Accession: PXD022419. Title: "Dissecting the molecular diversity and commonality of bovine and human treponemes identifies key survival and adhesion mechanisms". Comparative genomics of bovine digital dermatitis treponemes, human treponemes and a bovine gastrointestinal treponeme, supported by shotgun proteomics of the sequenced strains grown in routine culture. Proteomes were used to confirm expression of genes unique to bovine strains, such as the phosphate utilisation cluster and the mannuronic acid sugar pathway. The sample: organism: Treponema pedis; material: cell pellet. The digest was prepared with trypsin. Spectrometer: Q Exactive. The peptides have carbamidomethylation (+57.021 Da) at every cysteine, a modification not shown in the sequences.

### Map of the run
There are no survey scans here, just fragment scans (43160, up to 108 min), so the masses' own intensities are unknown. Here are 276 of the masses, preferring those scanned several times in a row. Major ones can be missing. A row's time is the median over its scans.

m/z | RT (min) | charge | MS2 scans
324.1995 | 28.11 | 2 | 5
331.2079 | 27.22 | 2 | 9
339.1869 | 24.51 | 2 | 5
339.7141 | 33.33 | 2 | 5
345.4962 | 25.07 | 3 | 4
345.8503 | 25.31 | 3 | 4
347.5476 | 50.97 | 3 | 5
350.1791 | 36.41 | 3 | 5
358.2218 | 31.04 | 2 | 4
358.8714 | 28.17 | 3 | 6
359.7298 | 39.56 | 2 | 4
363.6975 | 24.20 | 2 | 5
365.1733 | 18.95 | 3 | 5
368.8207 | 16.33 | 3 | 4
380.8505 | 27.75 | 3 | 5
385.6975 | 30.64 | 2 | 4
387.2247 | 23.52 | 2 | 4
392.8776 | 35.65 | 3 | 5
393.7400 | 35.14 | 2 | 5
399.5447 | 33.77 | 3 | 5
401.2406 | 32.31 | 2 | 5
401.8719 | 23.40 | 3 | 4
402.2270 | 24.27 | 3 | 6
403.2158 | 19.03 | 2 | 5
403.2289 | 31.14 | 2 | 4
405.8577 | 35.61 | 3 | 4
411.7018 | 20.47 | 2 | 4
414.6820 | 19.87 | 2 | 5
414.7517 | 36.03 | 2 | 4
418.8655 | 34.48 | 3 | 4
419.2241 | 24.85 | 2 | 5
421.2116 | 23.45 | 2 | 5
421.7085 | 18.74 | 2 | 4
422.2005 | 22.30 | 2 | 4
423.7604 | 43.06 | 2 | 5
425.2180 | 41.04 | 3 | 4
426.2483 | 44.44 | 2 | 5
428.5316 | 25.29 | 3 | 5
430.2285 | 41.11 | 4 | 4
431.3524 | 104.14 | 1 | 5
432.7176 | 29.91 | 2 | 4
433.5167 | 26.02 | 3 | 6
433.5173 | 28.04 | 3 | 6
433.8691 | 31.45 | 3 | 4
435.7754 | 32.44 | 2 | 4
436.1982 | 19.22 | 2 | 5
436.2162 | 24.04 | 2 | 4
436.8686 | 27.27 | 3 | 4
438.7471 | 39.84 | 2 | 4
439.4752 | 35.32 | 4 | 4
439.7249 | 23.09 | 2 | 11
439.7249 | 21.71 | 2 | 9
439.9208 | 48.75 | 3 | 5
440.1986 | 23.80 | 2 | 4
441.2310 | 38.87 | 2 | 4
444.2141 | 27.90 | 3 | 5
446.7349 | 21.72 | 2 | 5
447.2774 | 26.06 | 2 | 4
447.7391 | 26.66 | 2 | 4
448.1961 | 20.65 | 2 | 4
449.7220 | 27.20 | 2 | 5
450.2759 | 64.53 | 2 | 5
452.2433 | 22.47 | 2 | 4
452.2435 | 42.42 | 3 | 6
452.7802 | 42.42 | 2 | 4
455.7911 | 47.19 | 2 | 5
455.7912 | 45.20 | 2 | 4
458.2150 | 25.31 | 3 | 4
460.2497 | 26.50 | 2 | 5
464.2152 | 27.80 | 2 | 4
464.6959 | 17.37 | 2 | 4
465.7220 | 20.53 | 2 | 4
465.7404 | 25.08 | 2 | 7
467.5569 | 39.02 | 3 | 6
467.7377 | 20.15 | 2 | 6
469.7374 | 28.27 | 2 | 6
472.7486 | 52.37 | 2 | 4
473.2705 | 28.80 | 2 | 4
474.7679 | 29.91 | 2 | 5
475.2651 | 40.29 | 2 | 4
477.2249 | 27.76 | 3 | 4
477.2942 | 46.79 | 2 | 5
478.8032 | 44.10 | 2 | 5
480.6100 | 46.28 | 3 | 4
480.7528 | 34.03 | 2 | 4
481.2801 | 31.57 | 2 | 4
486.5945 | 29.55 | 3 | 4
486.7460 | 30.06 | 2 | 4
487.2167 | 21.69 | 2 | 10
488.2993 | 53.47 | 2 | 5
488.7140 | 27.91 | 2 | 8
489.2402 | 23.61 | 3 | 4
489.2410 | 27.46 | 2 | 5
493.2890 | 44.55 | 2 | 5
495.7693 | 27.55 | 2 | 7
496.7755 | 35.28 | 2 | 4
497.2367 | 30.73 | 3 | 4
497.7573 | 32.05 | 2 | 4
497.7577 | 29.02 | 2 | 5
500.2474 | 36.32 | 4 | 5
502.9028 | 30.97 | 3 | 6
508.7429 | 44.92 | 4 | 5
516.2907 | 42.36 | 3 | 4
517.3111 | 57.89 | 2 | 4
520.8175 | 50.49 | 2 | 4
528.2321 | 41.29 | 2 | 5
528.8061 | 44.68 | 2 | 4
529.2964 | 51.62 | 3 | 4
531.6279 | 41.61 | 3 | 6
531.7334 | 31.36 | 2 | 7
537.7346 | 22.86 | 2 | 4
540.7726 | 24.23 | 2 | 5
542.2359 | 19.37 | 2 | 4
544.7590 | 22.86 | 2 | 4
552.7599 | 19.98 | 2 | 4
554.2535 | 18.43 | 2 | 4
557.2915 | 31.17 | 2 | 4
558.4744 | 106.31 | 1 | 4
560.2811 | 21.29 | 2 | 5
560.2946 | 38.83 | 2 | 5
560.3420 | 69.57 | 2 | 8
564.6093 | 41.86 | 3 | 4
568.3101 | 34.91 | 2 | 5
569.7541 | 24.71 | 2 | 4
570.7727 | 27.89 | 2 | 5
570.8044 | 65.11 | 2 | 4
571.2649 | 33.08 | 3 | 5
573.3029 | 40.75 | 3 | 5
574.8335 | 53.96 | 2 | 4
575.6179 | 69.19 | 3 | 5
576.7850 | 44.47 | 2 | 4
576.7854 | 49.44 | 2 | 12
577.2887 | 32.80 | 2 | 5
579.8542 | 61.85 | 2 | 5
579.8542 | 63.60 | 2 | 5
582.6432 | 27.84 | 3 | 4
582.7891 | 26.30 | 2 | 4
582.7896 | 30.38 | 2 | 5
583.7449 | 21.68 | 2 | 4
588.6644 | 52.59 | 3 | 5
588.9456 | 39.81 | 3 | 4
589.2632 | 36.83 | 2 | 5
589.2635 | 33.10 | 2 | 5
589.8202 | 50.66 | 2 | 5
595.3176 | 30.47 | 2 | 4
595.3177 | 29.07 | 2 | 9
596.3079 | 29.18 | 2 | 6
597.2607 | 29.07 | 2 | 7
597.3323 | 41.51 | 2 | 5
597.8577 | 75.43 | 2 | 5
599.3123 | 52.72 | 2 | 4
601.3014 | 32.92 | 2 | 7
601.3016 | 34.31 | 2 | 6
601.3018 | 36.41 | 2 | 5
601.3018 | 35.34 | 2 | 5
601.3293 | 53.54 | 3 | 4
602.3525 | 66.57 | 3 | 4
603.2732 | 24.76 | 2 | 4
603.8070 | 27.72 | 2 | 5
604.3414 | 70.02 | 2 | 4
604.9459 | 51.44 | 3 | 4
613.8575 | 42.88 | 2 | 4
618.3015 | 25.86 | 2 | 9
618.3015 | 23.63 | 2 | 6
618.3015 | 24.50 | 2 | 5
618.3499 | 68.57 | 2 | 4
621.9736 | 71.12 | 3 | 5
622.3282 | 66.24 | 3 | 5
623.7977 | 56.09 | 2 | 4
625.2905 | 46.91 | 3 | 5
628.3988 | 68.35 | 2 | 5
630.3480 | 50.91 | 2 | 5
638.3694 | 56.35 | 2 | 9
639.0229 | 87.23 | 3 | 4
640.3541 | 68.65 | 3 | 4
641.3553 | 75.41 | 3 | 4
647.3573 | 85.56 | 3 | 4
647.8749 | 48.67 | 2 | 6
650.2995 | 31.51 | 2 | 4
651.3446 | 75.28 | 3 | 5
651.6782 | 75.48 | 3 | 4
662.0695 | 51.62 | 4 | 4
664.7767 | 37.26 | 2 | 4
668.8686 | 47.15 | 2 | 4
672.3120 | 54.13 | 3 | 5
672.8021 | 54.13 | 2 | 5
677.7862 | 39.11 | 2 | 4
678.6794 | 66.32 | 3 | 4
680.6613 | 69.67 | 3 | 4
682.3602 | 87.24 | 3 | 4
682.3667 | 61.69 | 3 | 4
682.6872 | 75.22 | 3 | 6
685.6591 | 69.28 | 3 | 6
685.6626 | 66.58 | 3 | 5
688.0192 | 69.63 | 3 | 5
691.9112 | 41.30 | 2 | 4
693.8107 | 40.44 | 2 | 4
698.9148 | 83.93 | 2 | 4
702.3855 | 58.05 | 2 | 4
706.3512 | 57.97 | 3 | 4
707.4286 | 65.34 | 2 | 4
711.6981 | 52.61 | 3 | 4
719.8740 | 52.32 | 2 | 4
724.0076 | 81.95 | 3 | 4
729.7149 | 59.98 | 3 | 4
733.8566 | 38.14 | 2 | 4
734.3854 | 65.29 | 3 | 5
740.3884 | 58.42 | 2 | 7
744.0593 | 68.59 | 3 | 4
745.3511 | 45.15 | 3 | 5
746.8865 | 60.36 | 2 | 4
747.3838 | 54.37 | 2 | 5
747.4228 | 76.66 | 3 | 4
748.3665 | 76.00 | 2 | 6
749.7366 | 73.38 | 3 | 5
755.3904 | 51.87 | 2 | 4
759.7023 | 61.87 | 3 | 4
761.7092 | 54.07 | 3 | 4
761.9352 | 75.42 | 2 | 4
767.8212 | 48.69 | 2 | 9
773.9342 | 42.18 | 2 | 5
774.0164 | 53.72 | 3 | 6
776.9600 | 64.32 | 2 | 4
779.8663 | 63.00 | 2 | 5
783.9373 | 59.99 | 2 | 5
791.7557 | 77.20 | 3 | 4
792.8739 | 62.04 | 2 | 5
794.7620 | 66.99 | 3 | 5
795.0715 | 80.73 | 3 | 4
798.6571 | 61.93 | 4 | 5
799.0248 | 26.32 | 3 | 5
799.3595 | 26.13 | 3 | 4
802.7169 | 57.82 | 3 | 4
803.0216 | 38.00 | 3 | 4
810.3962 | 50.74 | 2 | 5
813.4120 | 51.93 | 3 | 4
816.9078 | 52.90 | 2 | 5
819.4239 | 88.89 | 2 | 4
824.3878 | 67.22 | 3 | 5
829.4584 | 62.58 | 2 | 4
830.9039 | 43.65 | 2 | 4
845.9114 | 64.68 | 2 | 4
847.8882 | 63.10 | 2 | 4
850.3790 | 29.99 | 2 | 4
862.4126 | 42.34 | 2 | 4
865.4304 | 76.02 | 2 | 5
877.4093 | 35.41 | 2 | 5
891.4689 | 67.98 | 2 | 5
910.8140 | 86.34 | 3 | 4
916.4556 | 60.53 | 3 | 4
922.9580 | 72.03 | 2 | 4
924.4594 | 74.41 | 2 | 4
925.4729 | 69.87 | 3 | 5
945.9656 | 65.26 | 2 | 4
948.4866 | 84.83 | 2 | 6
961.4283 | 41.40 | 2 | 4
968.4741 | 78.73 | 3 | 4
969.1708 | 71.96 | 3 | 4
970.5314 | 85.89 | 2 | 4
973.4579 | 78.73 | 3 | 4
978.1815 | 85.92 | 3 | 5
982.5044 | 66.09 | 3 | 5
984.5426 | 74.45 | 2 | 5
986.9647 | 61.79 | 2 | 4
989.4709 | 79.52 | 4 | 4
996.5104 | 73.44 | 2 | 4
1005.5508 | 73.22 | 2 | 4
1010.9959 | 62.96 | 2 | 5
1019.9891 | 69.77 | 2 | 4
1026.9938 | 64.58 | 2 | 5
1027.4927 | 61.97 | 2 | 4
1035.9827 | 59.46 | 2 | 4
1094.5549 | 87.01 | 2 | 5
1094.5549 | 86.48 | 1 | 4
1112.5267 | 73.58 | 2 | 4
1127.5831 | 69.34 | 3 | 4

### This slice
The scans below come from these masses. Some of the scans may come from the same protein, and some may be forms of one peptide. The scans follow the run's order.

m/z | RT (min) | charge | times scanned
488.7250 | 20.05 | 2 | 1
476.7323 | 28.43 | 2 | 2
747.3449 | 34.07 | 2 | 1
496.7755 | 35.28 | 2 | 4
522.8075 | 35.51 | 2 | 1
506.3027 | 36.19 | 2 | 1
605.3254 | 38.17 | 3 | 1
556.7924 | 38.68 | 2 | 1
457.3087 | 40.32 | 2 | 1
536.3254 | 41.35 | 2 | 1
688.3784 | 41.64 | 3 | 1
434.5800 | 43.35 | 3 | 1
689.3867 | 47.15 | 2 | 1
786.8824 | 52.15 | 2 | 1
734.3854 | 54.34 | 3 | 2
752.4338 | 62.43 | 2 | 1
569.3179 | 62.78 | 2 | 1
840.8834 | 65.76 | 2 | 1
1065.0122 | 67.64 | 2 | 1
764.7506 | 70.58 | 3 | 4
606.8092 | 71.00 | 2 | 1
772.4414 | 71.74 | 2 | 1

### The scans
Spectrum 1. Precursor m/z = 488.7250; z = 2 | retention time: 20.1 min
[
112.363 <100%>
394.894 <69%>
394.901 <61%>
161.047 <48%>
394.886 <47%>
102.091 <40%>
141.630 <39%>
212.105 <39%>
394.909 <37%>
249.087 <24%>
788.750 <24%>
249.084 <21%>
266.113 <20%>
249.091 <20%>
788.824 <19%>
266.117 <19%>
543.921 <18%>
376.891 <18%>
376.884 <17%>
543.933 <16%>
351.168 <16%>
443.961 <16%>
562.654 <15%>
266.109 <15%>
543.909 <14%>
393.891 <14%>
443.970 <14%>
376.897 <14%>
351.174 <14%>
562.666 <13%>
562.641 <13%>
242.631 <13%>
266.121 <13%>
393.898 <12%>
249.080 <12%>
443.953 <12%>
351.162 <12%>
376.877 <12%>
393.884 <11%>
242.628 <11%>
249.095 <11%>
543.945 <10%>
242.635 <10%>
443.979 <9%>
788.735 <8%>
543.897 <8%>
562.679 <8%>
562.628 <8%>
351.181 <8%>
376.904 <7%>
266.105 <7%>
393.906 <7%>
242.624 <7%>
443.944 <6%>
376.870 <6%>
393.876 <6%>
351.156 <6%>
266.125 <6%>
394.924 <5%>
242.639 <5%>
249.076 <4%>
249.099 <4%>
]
Matched peaks: 351.168 (y3), 212.105 (b2), 266.113 (b3-NH3)
Proposed peptide: NPADIDM[Oxidation]GK (0.90)
Source protein: DNA topoisomerase 1 (topA, S6A1D6, Treponema pedis)

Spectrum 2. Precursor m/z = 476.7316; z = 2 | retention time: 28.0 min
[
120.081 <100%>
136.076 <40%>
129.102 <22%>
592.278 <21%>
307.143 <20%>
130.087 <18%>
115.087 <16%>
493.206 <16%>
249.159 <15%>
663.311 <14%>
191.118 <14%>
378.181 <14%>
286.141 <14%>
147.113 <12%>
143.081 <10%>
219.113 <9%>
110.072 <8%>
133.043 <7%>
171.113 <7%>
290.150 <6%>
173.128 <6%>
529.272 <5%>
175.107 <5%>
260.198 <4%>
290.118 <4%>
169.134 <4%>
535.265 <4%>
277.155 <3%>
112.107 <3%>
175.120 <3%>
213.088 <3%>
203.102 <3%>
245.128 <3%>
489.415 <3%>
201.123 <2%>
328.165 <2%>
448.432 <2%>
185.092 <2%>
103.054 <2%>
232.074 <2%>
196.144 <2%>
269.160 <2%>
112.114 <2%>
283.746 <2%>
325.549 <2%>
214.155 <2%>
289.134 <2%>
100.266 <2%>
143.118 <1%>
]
Matched peaks: 147.113 (y1), 307.143 (y2), 378.181 (y3), 493.206 (y4), 592.278 (y5), 663.311 (y6), 143.081 (b2), 290.150 (b3), 129.102 (y1-H2O), 130.087 (y1-NH3), 289.134 (y2-H2O), 290.118 (y2-NH3), 115.087 (a2), 143.118 (internal-AV-CO), 171.113 (internal-AV), 191.118 (internal-AF-CO), 219.113 (internal-AF), 232.074 (internal-AC), 286.141 (internal-AVD), 120.081 (imm(F)), 133.043 (imm(C(cam)))
Proposed peptide: AAFAVDACK (0.99)
Source protein: GTP cyclohydrolase 1 type 2 homolog (nif3, S6A1X0, Treponema pedis)

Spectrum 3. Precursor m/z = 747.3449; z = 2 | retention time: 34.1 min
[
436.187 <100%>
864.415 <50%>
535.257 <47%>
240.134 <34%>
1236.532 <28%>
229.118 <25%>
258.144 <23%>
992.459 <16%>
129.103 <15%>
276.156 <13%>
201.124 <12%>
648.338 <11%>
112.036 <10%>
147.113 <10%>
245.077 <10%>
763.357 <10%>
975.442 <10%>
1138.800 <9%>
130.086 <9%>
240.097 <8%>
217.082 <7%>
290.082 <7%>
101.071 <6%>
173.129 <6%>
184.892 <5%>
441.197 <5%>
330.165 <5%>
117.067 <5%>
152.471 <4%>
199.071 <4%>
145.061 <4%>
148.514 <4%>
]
Matched peaks: 147.113 (y1), 276.156 (y2), 436.187 (y3), 535.257 (y4), 648.338 (y5), 763.357 (y6), 864.415 (y7), 992.459 (y8), 1236.532 (y10), 145.061 (b2), 258.144 (b3), 129.103 (y1-H2O), 130.086 (y1-NH3), 975.442 (y8-NH3), 240.134 (b3-H2O), 117.067 (a2), 173.129 (internal-SL-CO), 199.071 (internal-TD-H2O), 201.124 (internal-SL), 217.082 (internal-TD), 229.118 (internal-LD), 245.077 (internal-DE), 290.082 (internal-CE), 330.165 (internal-TDI), 101.071 (imm(Q))
Proposed peptide: GSLDEQTDIVCEK (0.99)
Source protein: DNA topoisomerase 1 (topA, S6A1D6, Treponema pedis)

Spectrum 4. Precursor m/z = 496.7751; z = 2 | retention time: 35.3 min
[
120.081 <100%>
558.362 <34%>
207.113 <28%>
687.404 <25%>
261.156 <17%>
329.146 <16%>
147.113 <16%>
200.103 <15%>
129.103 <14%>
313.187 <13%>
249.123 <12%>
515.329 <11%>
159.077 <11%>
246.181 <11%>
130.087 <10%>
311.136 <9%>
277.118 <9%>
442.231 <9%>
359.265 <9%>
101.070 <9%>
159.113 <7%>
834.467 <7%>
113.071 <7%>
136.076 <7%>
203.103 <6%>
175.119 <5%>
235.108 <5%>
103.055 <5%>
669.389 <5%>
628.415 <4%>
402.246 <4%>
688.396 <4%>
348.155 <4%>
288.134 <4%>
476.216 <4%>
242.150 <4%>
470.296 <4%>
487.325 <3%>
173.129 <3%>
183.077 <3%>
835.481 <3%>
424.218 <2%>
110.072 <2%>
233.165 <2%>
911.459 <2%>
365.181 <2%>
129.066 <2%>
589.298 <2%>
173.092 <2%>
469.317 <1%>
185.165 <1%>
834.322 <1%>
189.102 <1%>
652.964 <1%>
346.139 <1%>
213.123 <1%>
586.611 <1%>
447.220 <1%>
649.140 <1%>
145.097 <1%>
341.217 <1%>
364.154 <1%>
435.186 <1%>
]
Matched peaks: 147.113 (y1), 246.181 (y2), 359.265 (y3), 487.325 (y4), 558.362 (y5), 687.404 (y6), 834.467 (y7), 159.077 (b2), 435.186 (b4), 129.103 (y1-H2O), 130.087 (y1-NH3), 469.317 (y4-H2O), 470.296 (y4-NH3), 669.389 (y6-H2O), 288.134 (b3-H2O), 200.103 (internal-AQ), 207.113 (internal-SF-CO), 235.108 (internal-SF), 242.150 (internal-QL), 249.123 (internal-FE-CO), 277.118 (internal-FE), 311.136 (internal-EAQ-H2O), 313.187 (internal-AQL), 329.146 (internal-EAQ), 341.217 (internal-QLV), 346.139 (internal-SFE-H2O), 348.155 (internal-FEA), 364.154 (internal-SFE), 442.231 (internal-EAQL), 476.216 (internal-FEAQ), 101.070 (imm(Q)), 120.081 (imm(F))
Proposed peptide: ASFEAQLVK (0.99)
Source protein: DNA topoisomerase 1 (topA, S6A1D6, Treponema pedis)

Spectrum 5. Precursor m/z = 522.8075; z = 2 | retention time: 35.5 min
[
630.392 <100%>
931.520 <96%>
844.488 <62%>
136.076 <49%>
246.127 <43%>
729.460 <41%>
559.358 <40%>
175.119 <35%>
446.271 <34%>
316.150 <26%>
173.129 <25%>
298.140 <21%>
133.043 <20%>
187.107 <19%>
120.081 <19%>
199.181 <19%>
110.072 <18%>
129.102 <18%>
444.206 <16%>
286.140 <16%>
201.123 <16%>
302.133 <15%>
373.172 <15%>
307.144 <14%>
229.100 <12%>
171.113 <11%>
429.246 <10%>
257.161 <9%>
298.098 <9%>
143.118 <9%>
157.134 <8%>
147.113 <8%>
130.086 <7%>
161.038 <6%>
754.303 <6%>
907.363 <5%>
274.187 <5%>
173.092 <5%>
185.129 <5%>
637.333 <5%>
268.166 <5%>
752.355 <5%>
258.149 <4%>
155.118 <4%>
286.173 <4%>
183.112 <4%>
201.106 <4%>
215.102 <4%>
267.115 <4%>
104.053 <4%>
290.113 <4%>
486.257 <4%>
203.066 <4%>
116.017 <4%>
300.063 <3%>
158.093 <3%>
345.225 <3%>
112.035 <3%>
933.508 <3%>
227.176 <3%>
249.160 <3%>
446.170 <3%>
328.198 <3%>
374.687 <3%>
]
Matched peaks: 175.119 (y1), 274.187 (y2), 345.225 (y3), 446.271 (y4), 559.358 (y5), 630.392 (y6), 729.460 (y7), 844.488 (y8), 931.520 (y9), 201.123 (b2), 316.150 (b3), 486.257 (b5), 158.093 (y1-NH3), 257.161 (y2-NH3), 328.198 (y3-NH3), 429.246 (y4-NH3), 183.112 (b2-H2O), 298.140 (b3-H2O), 173.129 (a2), 143.118 (internal-VA-CO), 157.134 (internal-AI-CO), 171.113 (internal-VA), 173.092 (internal-TA), 185.129 (internal-AI), 187.107 (internal-DV-CO), 203.066 (internal-SD), 215.102 (internal-DV), 268.166 (internal-AIT-H2O), 286.140 (internal-DVA), 286.173 (internal-AIT), 302.133 (internal-SDV), 373.172 (internal-SDVA)
Proposed peptide: ISDVAITAVR (0.99)
Source protein: DNA topoisomerase 1 (topA, S6A1D6, Treponema pedis)

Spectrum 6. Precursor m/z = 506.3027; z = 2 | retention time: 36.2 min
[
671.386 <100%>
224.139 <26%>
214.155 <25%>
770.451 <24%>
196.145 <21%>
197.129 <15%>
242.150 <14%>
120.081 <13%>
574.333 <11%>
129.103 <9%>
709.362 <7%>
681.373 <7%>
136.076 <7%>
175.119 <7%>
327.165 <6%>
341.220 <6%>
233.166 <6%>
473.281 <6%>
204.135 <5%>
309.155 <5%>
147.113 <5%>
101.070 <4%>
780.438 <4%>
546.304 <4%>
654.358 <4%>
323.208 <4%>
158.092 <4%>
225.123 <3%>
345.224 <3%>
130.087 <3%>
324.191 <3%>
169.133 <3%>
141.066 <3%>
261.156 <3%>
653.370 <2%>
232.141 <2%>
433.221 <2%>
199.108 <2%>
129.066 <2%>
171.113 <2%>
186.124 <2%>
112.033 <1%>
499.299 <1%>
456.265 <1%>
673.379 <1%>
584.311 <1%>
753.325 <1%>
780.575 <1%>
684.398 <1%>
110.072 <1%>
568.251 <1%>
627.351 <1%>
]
Matched peaks: 175.119 (y1), 232.141 (y2), 345.224 (y3), 473.281 (y4), 574.333 (y5), 671.386 (y6), 770.451 (y7), 242.150 (b2), 341.220 (b3), 158.092 (y1-NH3), 653.370 (y6-H2O), 654.358 (y6-NH3), 224.139 (b2-H2O), 225.123 (b2-NH3), 323.208 (b3-H2O), 324.191 (b3-NH3), 101.070 (a1), 214.155 (a2), 169.133 (internal-VP-CO), 171.113 (internal-LG), 197.129 (internal-VP), 199.108 (internal-PT), 309.155 (internal-PTQ-H2O), 327.165 (internal-PTQ)
Proposed peptide: QLVPTQLGR (0.99)
Source protein: DNA topoisomerase 1 (topA, S6A1D6, Treponema pedis)

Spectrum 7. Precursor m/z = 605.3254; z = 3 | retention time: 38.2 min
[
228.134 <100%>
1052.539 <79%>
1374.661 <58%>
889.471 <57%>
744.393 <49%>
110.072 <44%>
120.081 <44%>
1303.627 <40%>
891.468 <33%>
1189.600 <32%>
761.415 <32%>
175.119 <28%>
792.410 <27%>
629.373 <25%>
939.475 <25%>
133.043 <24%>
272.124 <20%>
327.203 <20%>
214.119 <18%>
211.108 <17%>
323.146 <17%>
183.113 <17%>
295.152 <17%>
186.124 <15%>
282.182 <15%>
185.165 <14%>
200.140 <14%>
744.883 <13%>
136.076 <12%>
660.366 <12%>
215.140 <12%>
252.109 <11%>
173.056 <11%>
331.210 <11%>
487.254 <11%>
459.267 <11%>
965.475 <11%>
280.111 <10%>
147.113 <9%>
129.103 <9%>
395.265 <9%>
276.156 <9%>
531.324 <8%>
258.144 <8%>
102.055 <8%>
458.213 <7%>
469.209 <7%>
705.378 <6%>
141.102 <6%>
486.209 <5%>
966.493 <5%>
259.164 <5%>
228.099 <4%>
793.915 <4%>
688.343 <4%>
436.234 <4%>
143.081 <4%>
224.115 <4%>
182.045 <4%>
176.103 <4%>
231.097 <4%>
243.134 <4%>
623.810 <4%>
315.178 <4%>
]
Matched peaks: 175.119 (y1), 331.210 (y3), 531.324 (y5), 660.366 (y6), 761.415 (y7), 889.471 (y8), 1052.539 (y9), 1189.600 (y10), 623.810 (y11++), 1303.627 (y12), 1374.661 (y13), 744.393 (y14++), 793.915 (y15++), 228.134 (b2), 327.203 (b3), 436.234 (y8-H2O++), 211.108 (b2-NH3), 200.140 (a2), 186.124 (internal-NV-CO), 214.119 (internal-NV), 231.097 (internal-TE), 252.109 (internal-GGH), 258.144 (internal-TVG), 323.146 (internal-AGGH), 486.209 (internal-GHYQ), 102.055 (imm(E)), 110.072 (imm(H)), 136.076 (imm(Y))
Proposed peptide: INVIAGGHYQTETVGVR (0.99)
Source protein: GTP cyclohydrolase 1 type 2 homolog (nif3, S6A1X0, Treponema pedis)

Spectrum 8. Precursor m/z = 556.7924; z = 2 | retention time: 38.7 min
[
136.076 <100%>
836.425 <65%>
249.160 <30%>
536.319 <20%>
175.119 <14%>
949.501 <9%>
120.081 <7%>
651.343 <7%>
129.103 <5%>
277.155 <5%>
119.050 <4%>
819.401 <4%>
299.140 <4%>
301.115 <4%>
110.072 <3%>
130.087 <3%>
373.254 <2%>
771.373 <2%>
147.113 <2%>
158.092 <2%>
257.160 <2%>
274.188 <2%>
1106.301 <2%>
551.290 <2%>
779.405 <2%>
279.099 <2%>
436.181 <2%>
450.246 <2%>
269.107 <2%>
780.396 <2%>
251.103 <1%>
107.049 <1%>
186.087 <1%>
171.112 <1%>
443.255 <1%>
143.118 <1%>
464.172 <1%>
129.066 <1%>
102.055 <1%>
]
Matched peaks: 175.119 (y1), 274.188 (y2), 373.254 (y3), 536.319 (y4), 651.343 (y5), 779.405 (y6), 836.425 (y7), 949.501 (y8), 277.155 (b2), 158.092 (y1-NH3), 257.160 (y2-NH3), 819.401 (y7-NH3), 249.160 (a2), 143.118 (internal-LG-CO), 171.112 (internal-LG), 186.087 (internal-GQ), 251.103 (internal-DY-CO), 279.099 (internal-DY), 301.115 (internal-GQD), 136.076 (imm(Y))
Proposed peptide: YLGQDYVVR (0.99)
Source protein: DNA topoisomerase 1 (topA, S6A1D6, Treponema pedis)

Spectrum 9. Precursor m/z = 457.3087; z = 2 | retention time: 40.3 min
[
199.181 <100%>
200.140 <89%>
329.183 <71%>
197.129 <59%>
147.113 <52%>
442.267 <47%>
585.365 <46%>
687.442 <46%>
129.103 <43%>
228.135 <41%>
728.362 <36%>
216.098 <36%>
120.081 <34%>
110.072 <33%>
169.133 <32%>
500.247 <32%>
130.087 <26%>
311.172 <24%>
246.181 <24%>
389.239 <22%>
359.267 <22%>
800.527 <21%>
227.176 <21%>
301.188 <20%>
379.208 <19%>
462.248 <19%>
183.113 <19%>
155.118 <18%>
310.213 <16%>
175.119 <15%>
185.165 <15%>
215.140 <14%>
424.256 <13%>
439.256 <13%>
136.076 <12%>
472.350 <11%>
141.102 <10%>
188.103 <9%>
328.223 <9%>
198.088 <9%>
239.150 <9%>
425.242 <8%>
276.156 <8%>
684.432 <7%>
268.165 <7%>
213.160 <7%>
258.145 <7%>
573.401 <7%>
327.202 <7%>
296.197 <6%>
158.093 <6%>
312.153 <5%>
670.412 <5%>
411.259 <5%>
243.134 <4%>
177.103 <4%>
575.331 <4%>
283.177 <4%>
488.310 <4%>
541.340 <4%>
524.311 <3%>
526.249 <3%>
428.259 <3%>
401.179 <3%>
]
Matched peaks: 147.113 (y1), 246.181 (y2), 359.267 (y3), 472.350 (y4), 573.401 (y5), 687.442 (y6), 800.527 (y7), 227.176 (b2), 442.267 (b4), 129.103 (y1-H2O), 130.087 (y1-NH3), 670.412 (y6-NH3), 424.256 (b4-H2O), 425.242 (b4-NH3), 199.181 (a2), 310.213 (internal-TLL-H2O), 311.172 (internal-INT-H2O), 328.223 (internal-TLL), 329.183 (internal-INT)
Proposed peptide: IINTLLVK (0.99)
Source protein: DNA topoisomerase 1 (topA, S6A1D6, Treponema pedis)
Probable co-eluting peptide: NLVPVLEK (2+, m/z 456.28): 228.135 (b2), 276.156 (y2), 327.202 (b3), 389.239 (y3), 488.310 (y4), 585.365 (y5), 684.432 (y6)

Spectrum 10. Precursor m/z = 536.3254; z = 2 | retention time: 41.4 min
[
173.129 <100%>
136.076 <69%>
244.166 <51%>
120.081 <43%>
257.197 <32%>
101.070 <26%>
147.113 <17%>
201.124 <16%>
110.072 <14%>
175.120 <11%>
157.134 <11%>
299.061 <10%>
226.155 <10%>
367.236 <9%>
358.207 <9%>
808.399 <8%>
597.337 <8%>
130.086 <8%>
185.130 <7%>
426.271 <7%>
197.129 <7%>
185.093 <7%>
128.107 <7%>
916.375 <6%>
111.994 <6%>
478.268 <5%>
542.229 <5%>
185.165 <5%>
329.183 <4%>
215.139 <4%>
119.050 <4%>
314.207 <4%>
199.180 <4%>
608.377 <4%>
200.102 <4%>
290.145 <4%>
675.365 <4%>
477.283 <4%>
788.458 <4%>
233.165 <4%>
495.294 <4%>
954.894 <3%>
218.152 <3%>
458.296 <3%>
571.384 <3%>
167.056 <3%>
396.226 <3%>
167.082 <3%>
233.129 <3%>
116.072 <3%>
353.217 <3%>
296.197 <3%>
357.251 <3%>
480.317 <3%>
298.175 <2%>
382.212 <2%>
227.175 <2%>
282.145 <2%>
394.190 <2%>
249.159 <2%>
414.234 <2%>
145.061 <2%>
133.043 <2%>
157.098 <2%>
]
Matched peaks: 147.113 (y1), 218.152 (y2), 675.365 (y6), 788.458 (y7), 185.130 (b2), 130.086 (y1-NH3), 201.124 (y2-NH3), 329.183 (y3-H2O), 157.134 (a2), 101.070 (imm(Q))
Proposed peptide: AIVLSQLEAK (0.90)
Source protein: Flagellar motor switch protein FliG (TPE_2792, S6A9B1, Treponema pedis)

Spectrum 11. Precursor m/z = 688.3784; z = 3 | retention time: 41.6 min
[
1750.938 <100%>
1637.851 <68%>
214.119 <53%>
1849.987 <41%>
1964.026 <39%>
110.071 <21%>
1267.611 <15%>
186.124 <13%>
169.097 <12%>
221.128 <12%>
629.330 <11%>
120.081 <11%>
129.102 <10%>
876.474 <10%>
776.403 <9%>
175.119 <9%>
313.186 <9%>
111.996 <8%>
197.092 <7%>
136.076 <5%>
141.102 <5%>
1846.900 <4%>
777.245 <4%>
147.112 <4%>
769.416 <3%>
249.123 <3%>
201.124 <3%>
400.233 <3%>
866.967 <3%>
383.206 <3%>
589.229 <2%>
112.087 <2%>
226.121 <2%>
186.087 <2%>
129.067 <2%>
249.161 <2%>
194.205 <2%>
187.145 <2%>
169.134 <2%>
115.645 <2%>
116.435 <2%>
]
Matched peaks: 175.119 (y1), 400.233 (y4), 629.330 (y6), 776.403 (y7), 1267.611 (y11), 1637.851 (y14), 1750.938 (y15), 1849.987 (y16), 1964.026 (y17), 214.119 (b2), 313.186 (b3), 383.206 (y4-NH3), 866.967 (y15-H2O++), 197.092 (b2-NH3), 186.124 (a2), 141.102 (internal-PA-CO), 169.097 (internal-PA), 186.087 (internal-QG), 221.128 (internal-FT-CO), 249.123 (internal-FT), 110.071 (imm(H)), 112.087 (imm(R-NH3)), 120.081 (imm(F))
Proposed peptide: VNVITLRPEQHFTQGPAR (0.99)
Source protein: DNA topoisomerase 1 (topA, S6A1D6, Treponema pedis)

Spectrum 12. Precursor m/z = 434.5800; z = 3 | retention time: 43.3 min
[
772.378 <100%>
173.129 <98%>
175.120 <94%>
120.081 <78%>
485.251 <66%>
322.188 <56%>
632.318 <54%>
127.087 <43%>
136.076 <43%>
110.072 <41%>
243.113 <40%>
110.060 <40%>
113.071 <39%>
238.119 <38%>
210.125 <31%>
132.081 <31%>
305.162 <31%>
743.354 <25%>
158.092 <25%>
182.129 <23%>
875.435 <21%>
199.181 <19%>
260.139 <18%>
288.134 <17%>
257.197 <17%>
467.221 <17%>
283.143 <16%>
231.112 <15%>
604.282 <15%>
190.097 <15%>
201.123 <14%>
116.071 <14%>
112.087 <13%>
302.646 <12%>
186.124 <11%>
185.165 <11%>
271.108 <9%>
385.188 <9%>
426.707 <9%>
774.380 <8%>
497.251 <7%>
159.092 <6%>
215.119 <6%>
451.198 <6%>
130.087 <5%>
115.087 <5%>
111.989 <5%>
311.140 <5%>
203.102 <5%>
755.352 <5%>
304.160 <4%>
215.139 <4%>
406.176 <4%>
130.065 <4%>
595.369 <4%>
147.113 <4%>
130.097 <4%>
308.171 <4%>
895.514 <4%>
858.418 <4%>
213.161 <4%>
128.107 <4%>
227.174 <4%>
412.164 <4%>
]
Matched peaks: 175.120 (y1), 304.160 (y2), 467.221 (y3), 604.282 (y4), 302.646 (y4++), 774.380 (y6), 875.435 (y7), 201.123 (b2), 158.092 (y1-NH3), 858.418 (y7-NH3), 173.129 (a2), 308.171 (internal-GIH), 110.072 (imm(H)), 112.087 (imm(R-NH3)), 136.076 (imm(Y))
Proposed peptide: SLLITGIHYER (0.99)
Source protein: GTP cyclohydrolase 1 type 2 homolog (nif3, S6A1X0, Treponema pedis)

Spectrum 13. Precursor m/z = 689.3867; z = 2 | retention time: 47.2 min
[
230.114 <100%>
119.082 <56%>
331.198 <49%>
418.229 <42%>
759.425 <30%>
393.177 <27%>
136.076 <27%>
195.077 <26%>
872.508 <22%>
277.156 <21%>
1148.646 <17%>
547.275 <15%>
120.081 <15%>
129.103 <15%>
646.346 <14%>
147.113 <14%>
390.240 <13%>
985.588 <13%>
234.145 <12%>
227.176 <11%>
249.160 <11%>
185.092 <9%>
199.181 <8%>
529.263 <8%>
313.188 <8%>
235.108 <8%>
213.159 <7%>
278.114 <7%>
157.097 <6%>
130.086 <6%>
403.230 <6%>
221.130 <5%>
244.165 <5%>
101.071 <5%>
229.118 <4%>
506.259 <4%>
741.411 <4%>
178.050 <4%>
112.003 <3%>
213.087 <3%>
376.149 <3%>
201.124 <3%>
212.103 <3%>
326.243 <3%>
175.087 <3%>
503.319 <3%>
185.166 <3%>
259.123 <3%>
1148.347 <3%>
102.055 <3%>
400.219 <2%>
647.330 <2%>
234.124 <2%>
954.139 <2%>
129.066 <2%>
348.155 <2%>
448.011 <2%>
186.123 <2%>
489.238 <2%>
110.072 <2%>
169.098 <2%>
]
Matched peaks: 147.113 (y1), 234.145 (y2), 331.198 (y3), 418.229 (y4), 547.275 (y5), 646.346 (y6), 759.425 (y7), 872.508 (y8), 985.588 (y9), 1148.646 (y10), 230.114 (b2), 393.177 (b3), 506.259 (b4), 129.103 (y1-H2O), 130.086 (y1-NH3), 313.188 (y3-H2O), 400.219 (y4-H2O), 529.263 (y5-H2O), 741.411 (y7-H2O), 212.103 (b2-H2O), 213.087 (b2-NH3), 376.149 (b3-NH3), 489.238 (b4-NH3), 157.097 (internal-SP-CO), 185.092 (internal-SP), 185.166 (internal-IV-CO), 199.181 (internal-LI-CO), 201.124 (internal-VE-CO), 213.159 (internal-IV), 227.176 (internal-LI), 229.118 (internal-VE), 249.160 (internal-YL-CO), 277.156 (internal-YL), 326.243 (internal-IIV), 390.240 (internal-YLI), 101.071 (imm(Q)), 102.055 (imm(E)), 136.076 (imm(Y))
Proposed peptide: TQYLIIVESPSK (0.99)
Source protein: DNA topoisomerase 1 (topA, S6A1D6, Treponema pedis)

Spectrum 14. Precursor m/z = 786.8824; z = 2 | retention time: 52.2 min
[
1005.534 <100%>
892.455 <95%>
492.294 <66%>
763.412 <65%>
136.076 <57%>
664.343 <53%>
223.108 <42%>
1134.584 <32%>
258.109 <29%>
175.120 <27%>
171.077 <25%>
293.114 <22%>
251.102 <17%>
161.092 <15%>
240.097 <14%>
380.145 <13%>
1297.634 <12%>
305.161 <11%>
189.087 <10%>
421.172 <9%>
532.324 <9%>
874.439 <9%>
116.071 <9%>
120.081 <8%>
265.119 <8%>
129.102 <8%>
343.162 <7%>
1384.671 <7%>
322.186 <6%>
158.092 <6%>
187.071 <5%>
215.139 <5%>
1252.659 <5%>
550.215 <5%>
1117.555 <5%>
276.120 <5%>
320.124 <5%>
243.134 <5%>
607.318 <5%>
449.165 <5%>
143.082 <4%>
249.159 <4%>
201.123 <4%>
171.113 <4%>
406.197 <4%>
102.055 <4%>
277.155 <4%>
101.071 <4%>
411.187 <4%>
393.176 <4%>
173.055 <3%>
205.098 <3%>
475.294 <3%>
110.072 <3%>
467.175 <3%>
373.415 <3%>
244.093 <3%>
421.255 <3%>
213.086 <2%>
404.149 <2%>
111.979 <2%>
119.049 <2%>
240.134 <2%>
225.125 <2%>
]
Matched peaks: 175.120 (y1), 322.186 (y2), 421.255 (y3), 492.294 (y4), 607.318 (y5), 664.343 (y6), 763.412 (y7), 892.455 (y8), 1005.534 (y9), 1134.584 (y10), 1297.634 (y11), 1384.671 (y12), 189.087 (b2), 276.120 (b3), 158.092 (y1-NH3), 305.161 (y2-NH3), 874.439 (y8-H2O), 1117.555 (y10-NH3), 171.077 (b2-H2O), 258.109 (b3-H2O), 421.172 (b4-H2O), 550.215 (b5-H2O), 161.092 (a2), 171.113 (internal-AV), 173.055 (internal-GD), 187.071 (internal-DA), 215.139 (internal-EI-CO), 223.108 (internal-SY-CO), 225.125 (internal-EI-H2O), 243.134 (internal-EI), 244.093 (internal-GDA), 251.102 (internal-SY), 265.119 (internal-YE-CO), 293.114 (internal-YE), 343.162 (internal-VGDA), 380.145 (internal-SYE), 406.197 (internal-YEI), 467.175 (internal-SSYE), 102.055 (imm(E)), 120.081 (imm(F)), 136.076 (imm(Y))
Proposed peptide: TSSYEIEVGDAVFR (0.99)
Source protein: DNA topoisomerase 1 (topA, S6A1D6, Treponema pedis)

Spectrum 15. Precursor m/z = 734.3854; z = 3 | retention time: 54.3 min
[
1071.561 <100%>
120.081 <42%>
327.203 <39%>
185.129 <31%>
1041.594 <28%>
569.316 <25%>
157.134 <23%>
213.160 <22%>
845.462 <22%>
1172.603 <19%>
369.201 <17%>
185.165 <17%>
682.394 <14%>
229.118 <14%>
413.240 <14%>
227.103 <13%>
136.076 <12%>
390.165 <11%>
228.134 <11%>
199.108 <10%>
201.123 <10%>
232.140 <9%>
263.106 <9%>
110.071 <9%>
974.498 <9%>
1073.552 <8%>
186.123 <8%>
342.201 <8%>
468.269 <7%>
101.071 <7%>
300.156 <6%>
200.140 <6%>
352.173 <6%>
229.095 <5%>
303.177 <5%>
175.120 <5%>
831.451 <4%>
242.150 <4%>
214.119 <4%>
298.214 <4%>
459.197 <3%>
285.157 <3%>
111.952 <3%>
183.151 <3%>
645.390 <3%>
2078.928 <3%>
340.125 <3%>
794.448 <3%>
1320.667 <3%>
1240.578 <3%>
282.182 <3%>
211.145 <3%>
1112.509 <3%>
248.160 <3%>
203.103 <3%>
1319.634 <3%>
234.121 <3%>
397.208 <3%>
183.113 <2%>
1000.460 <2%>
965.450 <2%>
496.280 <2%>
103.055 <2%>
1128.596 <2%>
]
Matched peaks: 175.120 (y1), 232.140 (y2), 369.201 (y3), 468.269 (y4), 569.316 (y5), 682.394 (y6), 845.462 (y7), 974.498 (y8), 1071.561 (y9), 1172.603 (y10), 185.129 (b2), 298.214 (b3), 413.240 (b4), 352.173 (y3-NH3), 157.134 (a2), 183.113 (internal-TV-H2O), 199.108 (internal-TP), 201.123 (internal-TV), 227.103 (internal-PE), 229.095 (internal-NN), 229.118 (internal-ID), 242.150 (internal-IQ), 300.156 (internal-AID), 342.201 (internal-IDI), 390.165 (internal-PEY), 101.071 (imm(Q)), 110.071 (imm(H)), 120.081 (imm(F)), 136.076 (imm(Y))
Proposed peptide: LAIDIQNNFTPEYITVHGR (0.99)
Source protein: DNA topoisomerase 1 (topA, S6A1D6, Treponema pedis)

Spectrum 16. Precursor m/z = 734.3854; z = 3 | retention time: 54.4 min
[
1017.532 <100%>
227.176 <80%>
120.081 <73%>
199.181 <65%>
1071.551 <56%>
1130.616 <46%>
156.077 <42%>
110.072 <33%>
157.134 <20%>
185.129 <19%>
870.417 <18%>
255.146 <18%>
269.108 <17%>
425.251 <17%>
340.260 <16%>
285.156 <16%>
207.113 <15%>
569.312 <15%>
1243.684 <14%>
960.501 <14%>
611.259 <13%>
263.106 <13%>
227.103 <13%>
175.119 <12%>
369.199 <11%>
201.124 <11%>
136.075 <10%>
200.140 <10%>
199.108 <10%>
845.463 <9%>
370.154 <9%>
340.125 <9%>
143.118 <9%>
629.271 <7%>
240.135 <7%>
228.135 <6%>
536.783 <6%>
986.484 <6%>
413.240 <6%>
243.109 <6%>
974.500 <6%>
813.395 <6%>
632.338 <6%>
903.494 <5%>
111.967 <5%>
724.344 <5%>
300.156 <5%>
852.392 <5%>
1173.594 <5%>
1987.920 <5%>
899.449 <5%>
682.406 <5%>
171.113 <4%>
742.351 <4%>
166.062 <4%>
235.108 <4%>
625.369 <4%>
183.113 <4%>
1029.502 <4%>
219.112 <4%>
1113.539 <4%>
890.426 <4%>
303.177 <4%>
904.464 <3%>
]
The same precursor as scan 15 and at about the same time. Recurring here: that scan's b4, y1, y3, y5, y6, y7, y8 and y9.
Matched peaks: 175.119 (y1), 369.199 (y3), 569.312 (y5), 682.406 (y6), 845.463 (y7), 974.500 (y8), 1071.551 (y9), 185.129 (b2), 413.240 (b4), 157.134 (a2), 300.156 (internal-AID), 110.072 (imm(H)), 120.081 (imm(F)), 136.075 (imm(Y))
Proposed peptide: LAIDIQNNFTPEYITVHGR (0.99)
Source protein: DNA topoisomerase 1 (topA, S6A1D6, Treponema pedis)

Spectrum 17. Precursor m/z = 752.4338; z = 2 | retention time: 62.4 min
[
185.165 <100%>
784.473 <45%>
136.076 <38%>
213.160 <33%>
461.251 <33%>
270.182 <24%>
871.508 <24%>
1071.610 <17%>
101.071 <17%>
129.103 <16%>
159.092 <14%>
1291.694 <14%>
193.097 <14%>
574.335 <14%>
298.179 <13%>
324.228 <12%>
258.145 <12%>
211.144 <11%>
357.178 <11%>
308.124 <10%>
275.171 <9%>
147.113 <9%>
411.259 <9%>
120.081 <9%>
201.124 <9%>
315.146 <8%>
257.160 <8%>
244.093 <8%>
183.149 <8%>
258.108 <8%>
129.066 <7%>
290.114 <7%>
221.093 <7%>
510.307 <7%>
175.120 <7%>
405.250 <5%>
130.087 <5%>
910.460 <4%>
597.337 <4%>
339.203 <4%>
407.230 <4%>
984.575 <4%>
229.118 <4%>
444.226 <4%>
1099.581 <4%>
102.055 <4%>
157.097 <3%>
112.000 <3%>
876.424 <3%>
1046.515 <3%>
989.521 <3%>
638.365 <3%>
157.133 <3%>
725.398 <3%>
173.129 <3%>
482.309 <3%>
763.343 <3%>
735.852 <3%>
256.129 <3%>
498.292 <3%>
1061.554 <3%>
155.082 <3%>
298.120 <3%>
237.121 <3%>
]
Matched peaks: 147.113 (y1), 275.171 (y2), 461.251 (y3), 574.335 (y4), 784.473 (y6), 871.508 (y7), 1071.610 (y9), 1291.694 (y11), 213.160 (b2), 270.182 (b3), 129.103 (y1-H2O), 130.087 (y1-NH3), 257.160 (y2-H2O), 258.145 (y2-NH3), 444.226 (y3-NH3), 185.165 (a2), 157.097 (internal-VG), 173.129 (internal-SL-CO), 183.149 (internal-PL-CO), 193.097 (internal-GY-CO), 201.124 (internal-SL), 211.144 (internal-PL), 221.093 (internal-GY), 290.114 (internal-GYS-H2O), 298.179 (internal-LSP), 308.124 (internal-GYS), 315.146 (internal-WQ), 324.228 (internal-PLL), 411.259 (internal-LSPL), 510.307 (internal-PLLW), 638.365 (internal-PLLWQ), 101.071 (imm(Q)), 136.076 (imm(Y)), 159.092 (imm(W))
Proposed peptide: LVGYSLSPLLWQK (0.99)
Source protein: DNA topoisomerase 1 (topA, S6A1D6, Treponema pedis)

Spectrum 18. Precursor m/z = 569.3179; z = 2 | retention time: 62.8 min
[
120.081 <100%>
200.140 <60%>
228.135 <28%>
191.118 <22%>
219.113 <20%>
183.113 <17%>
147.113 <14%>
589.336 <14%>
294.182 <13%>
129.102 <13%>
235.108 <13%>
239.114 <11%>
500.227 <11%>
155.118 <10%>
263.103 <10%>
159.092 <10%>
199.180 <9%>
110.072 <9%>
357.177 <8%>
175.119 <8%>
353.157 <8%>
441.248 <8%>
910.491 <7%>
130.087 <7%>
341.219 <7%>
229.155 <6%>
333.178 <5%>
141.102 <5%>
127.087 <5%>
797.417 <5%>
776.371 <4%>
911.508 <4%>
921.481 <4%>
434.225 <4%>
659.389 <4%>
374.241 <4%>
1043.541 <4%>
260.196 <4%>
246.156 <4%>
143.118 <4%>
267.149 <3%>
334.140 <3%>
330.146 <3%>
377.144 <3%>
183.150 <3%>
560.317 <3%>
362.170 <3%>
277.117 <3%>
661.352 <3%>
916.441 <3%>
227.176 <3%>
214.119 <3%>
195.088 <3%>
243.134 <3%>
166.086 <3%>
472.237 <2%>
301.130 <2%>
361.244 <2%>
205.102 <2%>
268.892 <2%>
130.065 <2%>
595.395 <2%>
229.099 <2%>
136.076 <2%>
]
Matched peaks: 147.113 (y1), 294.182 (y2), 441.248 (y3), 797.417 (y6), 910.491 (y7), 228.135 (b2), 341.219 (b3), 129.102 (y1-H2O), 130.087 (y1-NH3), 200.140 (a2), 560.317 (precursor-H2O++), 199.180 (internal-LL-CO), 227.176 (internal-LL), 243.134 (internal-IE), 277.117 (internal-EF), 357.177 (internal-NIE), 120.081 (imm(F))
Proposed peptide: NLLNIEFFK (0.90)
Source protein: GTP cyclohydrolase 1 type 2 homolog (nif3, S6A1X0, Treponema pedis)
Probable co-eluting peptide: THNFFVSLGIPMTLK (3+, m/z 568.98): 239.114 (b2), 260.196 (y2), 353.157 (b3), 361.244 (y3), 500.227 (b4), 589.336 (y5)

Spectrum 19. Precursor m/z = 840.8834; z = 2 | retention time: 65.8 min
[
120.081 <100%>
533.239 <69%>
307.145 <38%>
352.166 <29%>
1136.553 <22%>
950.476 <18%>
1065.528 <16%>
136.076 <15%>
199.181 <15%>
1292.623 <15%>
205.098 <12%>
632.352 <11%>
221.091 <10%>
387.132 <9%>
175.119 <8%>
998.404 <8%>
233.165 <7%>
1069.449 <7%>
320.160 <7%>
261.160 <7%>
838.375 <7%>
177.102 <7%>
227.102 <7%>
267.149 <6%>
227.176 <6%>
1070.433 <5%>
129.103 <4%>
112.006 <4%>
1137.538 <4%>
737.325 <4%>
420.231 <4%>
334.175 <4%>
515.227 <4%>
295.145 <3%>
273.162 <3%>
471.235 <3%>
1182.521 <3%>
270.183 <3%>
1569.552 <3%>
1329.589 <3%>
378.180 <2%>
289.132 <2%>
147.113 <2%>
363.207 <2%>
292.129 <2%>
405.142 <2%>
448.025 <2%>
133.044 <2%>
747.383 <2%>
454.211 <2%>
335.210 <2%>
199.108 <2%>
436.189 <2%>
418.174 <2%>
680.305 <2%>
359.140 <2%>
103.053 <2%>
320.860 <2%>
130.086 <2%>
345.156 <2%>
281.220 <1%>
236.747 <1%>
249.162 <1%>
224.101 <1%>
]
Matched peaks: 147.113 (y1), 307.145 (y2), 436.189 (y3), 533.239 (y4), 680.305 (y5), 737.325 (y6), 838.375 (y7), 998.404 (y8), 1069.449 (y9), 1182.521 (y10), 1329.589 (y11), 205.098 (b2), 352.166 (b3), 129.103 (y1-H2O), 130.086 (y1-NH3), 289.132 (y2-H2O), 418.174 (y3-H2O), 515.227 (y4-H2O), 177.102 (a2), 199.108 (internal-PE-CO), 227.102 (internal-PE), 233.165 (internal-FL-CO), 261.160 (internal-FL), 267.149 (internal-FF-CO), 295.145 (internal-FF), 387.132 (internal-PEC), 120.081 (imm(F)), 133.044 (imm(C(cam)))
Proposed peptide: FGFFLACTGFPECK (0.99)
Source protein: DNA topoisomerase 1 (topA, S6A1D6, Treponema pedis)

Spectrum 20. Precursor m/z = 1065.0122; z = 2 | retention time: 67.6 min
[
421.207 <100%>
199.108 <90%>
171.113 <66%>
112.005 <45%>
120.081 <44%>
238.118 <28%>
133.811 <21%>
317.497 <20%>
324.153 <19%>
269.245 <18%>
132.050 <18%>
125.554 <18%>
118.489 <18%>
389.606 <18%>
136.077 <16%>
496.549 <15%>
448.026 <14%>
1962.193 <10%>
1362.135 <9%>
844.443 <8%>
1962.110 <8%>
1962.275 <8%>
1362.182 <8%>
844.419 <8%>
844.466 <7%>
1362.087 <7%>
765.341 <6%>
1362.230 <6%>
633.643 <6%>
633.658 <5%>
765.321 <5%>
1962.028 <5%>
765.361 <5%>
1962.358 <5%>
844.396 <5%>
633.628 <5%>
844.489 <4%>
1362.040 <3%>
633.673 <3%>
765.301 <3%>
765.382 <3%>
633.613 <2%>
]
Matched peaks: 324.153 (y3), 421.207 (y4), 844.443 (b8), 120.081 (imm(F))
Proposed peptide: KLESDTGIETCFIDVPTGF (0.55) / something else (0.45)
Source protein: GTP cyclohydrolase 1 type 2 homolog (nif3, S6A1X0, Treponema pedis), if the peptide is right

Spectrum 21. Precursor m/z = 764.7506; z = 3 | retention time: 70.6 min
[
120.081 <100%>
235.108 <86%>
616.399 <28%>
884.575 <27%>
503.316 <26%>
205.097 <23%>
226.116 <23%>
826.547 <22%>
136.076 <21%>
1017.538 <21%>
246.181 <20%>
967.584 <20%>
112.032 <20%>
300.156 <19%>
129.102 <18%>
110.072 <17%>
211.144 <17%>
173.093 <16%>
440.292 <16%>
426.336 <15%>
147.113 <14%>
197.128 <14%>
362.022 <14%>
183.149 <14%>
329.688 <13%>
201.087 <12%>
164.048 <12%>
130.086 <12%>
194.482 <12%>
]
Matched peaks: none made
Proposed peptide: none found

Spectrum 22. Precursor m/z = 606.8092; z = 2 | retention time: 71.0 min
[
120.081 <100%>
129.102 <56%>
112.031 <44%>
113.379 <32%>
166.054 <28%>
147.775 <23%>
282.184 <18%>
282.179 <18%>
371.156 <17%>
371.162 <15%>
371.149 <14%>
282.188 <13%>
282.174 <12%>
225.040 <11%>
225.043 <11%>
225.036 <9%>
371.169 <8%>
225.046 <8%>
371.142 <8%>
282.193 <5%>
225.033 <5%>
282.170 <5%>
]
Matched peaks: none made
Proposed peptide: no peptide assigned

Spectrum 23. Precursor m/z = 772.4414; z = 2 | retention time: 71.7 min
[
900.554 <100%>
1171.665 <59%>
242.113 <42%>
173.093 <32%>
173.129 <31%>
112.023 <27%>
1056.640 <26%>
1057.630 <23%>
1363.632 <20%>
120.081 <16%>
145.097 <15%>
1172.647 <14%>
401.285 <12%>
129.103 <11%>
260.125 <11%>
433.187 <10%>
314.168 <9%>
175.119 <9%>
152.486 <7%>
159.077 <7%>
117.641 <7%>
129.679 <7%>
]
Matched peaks: 175.119 (y1), 401.285 (y3), 900.554 (y8), 1056.640 (y10), 1171.665 (y11), 173.093 (b2), 260.125 (b3), 242.113 (b3-H2O), 145.097 (a2), 159.077 (internal-AS)
Proposed peptide: TASIDGVSVLAEILR (0.99)
Source protein: Flagellar motor switch protein FliG (TPE_2792, S6A9B1, Treponema pedis)

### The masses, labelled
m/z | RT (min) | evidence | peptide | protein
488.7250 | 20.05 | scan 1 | NPADIDM[Oxidation]GK | topA
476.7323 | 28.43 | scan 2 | AAFAVDACK | nif3
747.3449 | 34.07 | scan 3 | GSLDEQTDIVCEK | topA
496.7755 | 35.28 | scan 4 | ASFEAQLVK | topA
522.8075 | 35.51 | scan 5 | ISDVAITAVR | topA
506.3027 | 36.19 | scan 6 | QLVPTQLGR | topA
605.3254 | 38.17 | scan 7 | INVIAGGHYQTETVGVR | nif3
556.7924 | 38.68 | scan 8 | YLGQDYVVR | topA
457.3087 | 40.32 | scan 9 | IINTLLVK | topA
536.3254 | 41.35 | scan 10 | AIVLSQLEAK | Flagellar motor switch protein FliG (S6A9B1)
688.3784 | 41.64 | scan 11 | VNVITLRPEQHFTQGPAR | topA
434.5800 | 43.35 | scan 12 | SLLITGIHYER | nif3
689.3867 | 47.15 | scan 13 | TQYLIIVESPSK | topA
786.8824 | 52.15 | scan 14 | TSSYEIEVGDAVFR | topA
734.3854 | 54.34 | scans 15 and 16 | LAIDIQNNFTPEYITVHGR | topA
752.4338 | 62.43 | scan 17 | LVGYSLSPLLWQK | topA
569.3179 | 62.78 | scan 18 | NLLNIEFFK | nif3
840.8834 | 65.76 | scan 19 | FGFFLACTGFPECK | topA
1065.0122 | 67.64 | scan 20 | KLESDTGIETCFIDVPTGF (uncertain) | nif3, if the peptide is right
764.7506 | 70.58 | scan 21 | unknown | -
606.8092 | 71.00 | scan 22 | unknown | -
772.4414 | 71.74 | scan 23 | TASIDGVSVLAEILR | Flagellar motor switch protein FliG (S6A9B1)

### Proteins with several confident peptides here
- Scans 1, 3, 4, 5, 6, 8, 9, 11, 13, 14, 15, 16, 17 and 19: 13 peptides of DNA topoisomerase 1 (topA, S6A1D6, Treponema pedis). These scans cover residues 27-38, 45-53, 67-85, 150-158, 171-183, 228-236, 331-340, 414-427, 464-481, 521-537, 592-604 and 616-629 of its 726 residues.
- Scans 2, 7, 12 and 18: 4 peptides of GTP cyclohydrolase 1 type 2 homolog (nif3, S6A1X0, Treponema pedis). These scans cover residues 28-36, 57-65, 90-100 and 234-250 of its 273 residues. Scan 20 may belong here too.
- Scans 10 and 23: 2 peptides of Flagellar motor switch protein FliG (TPE_2792, S6A9B1, Treponema pedis). These scans cover residues 149-158 and 210-224 of its 351 residues.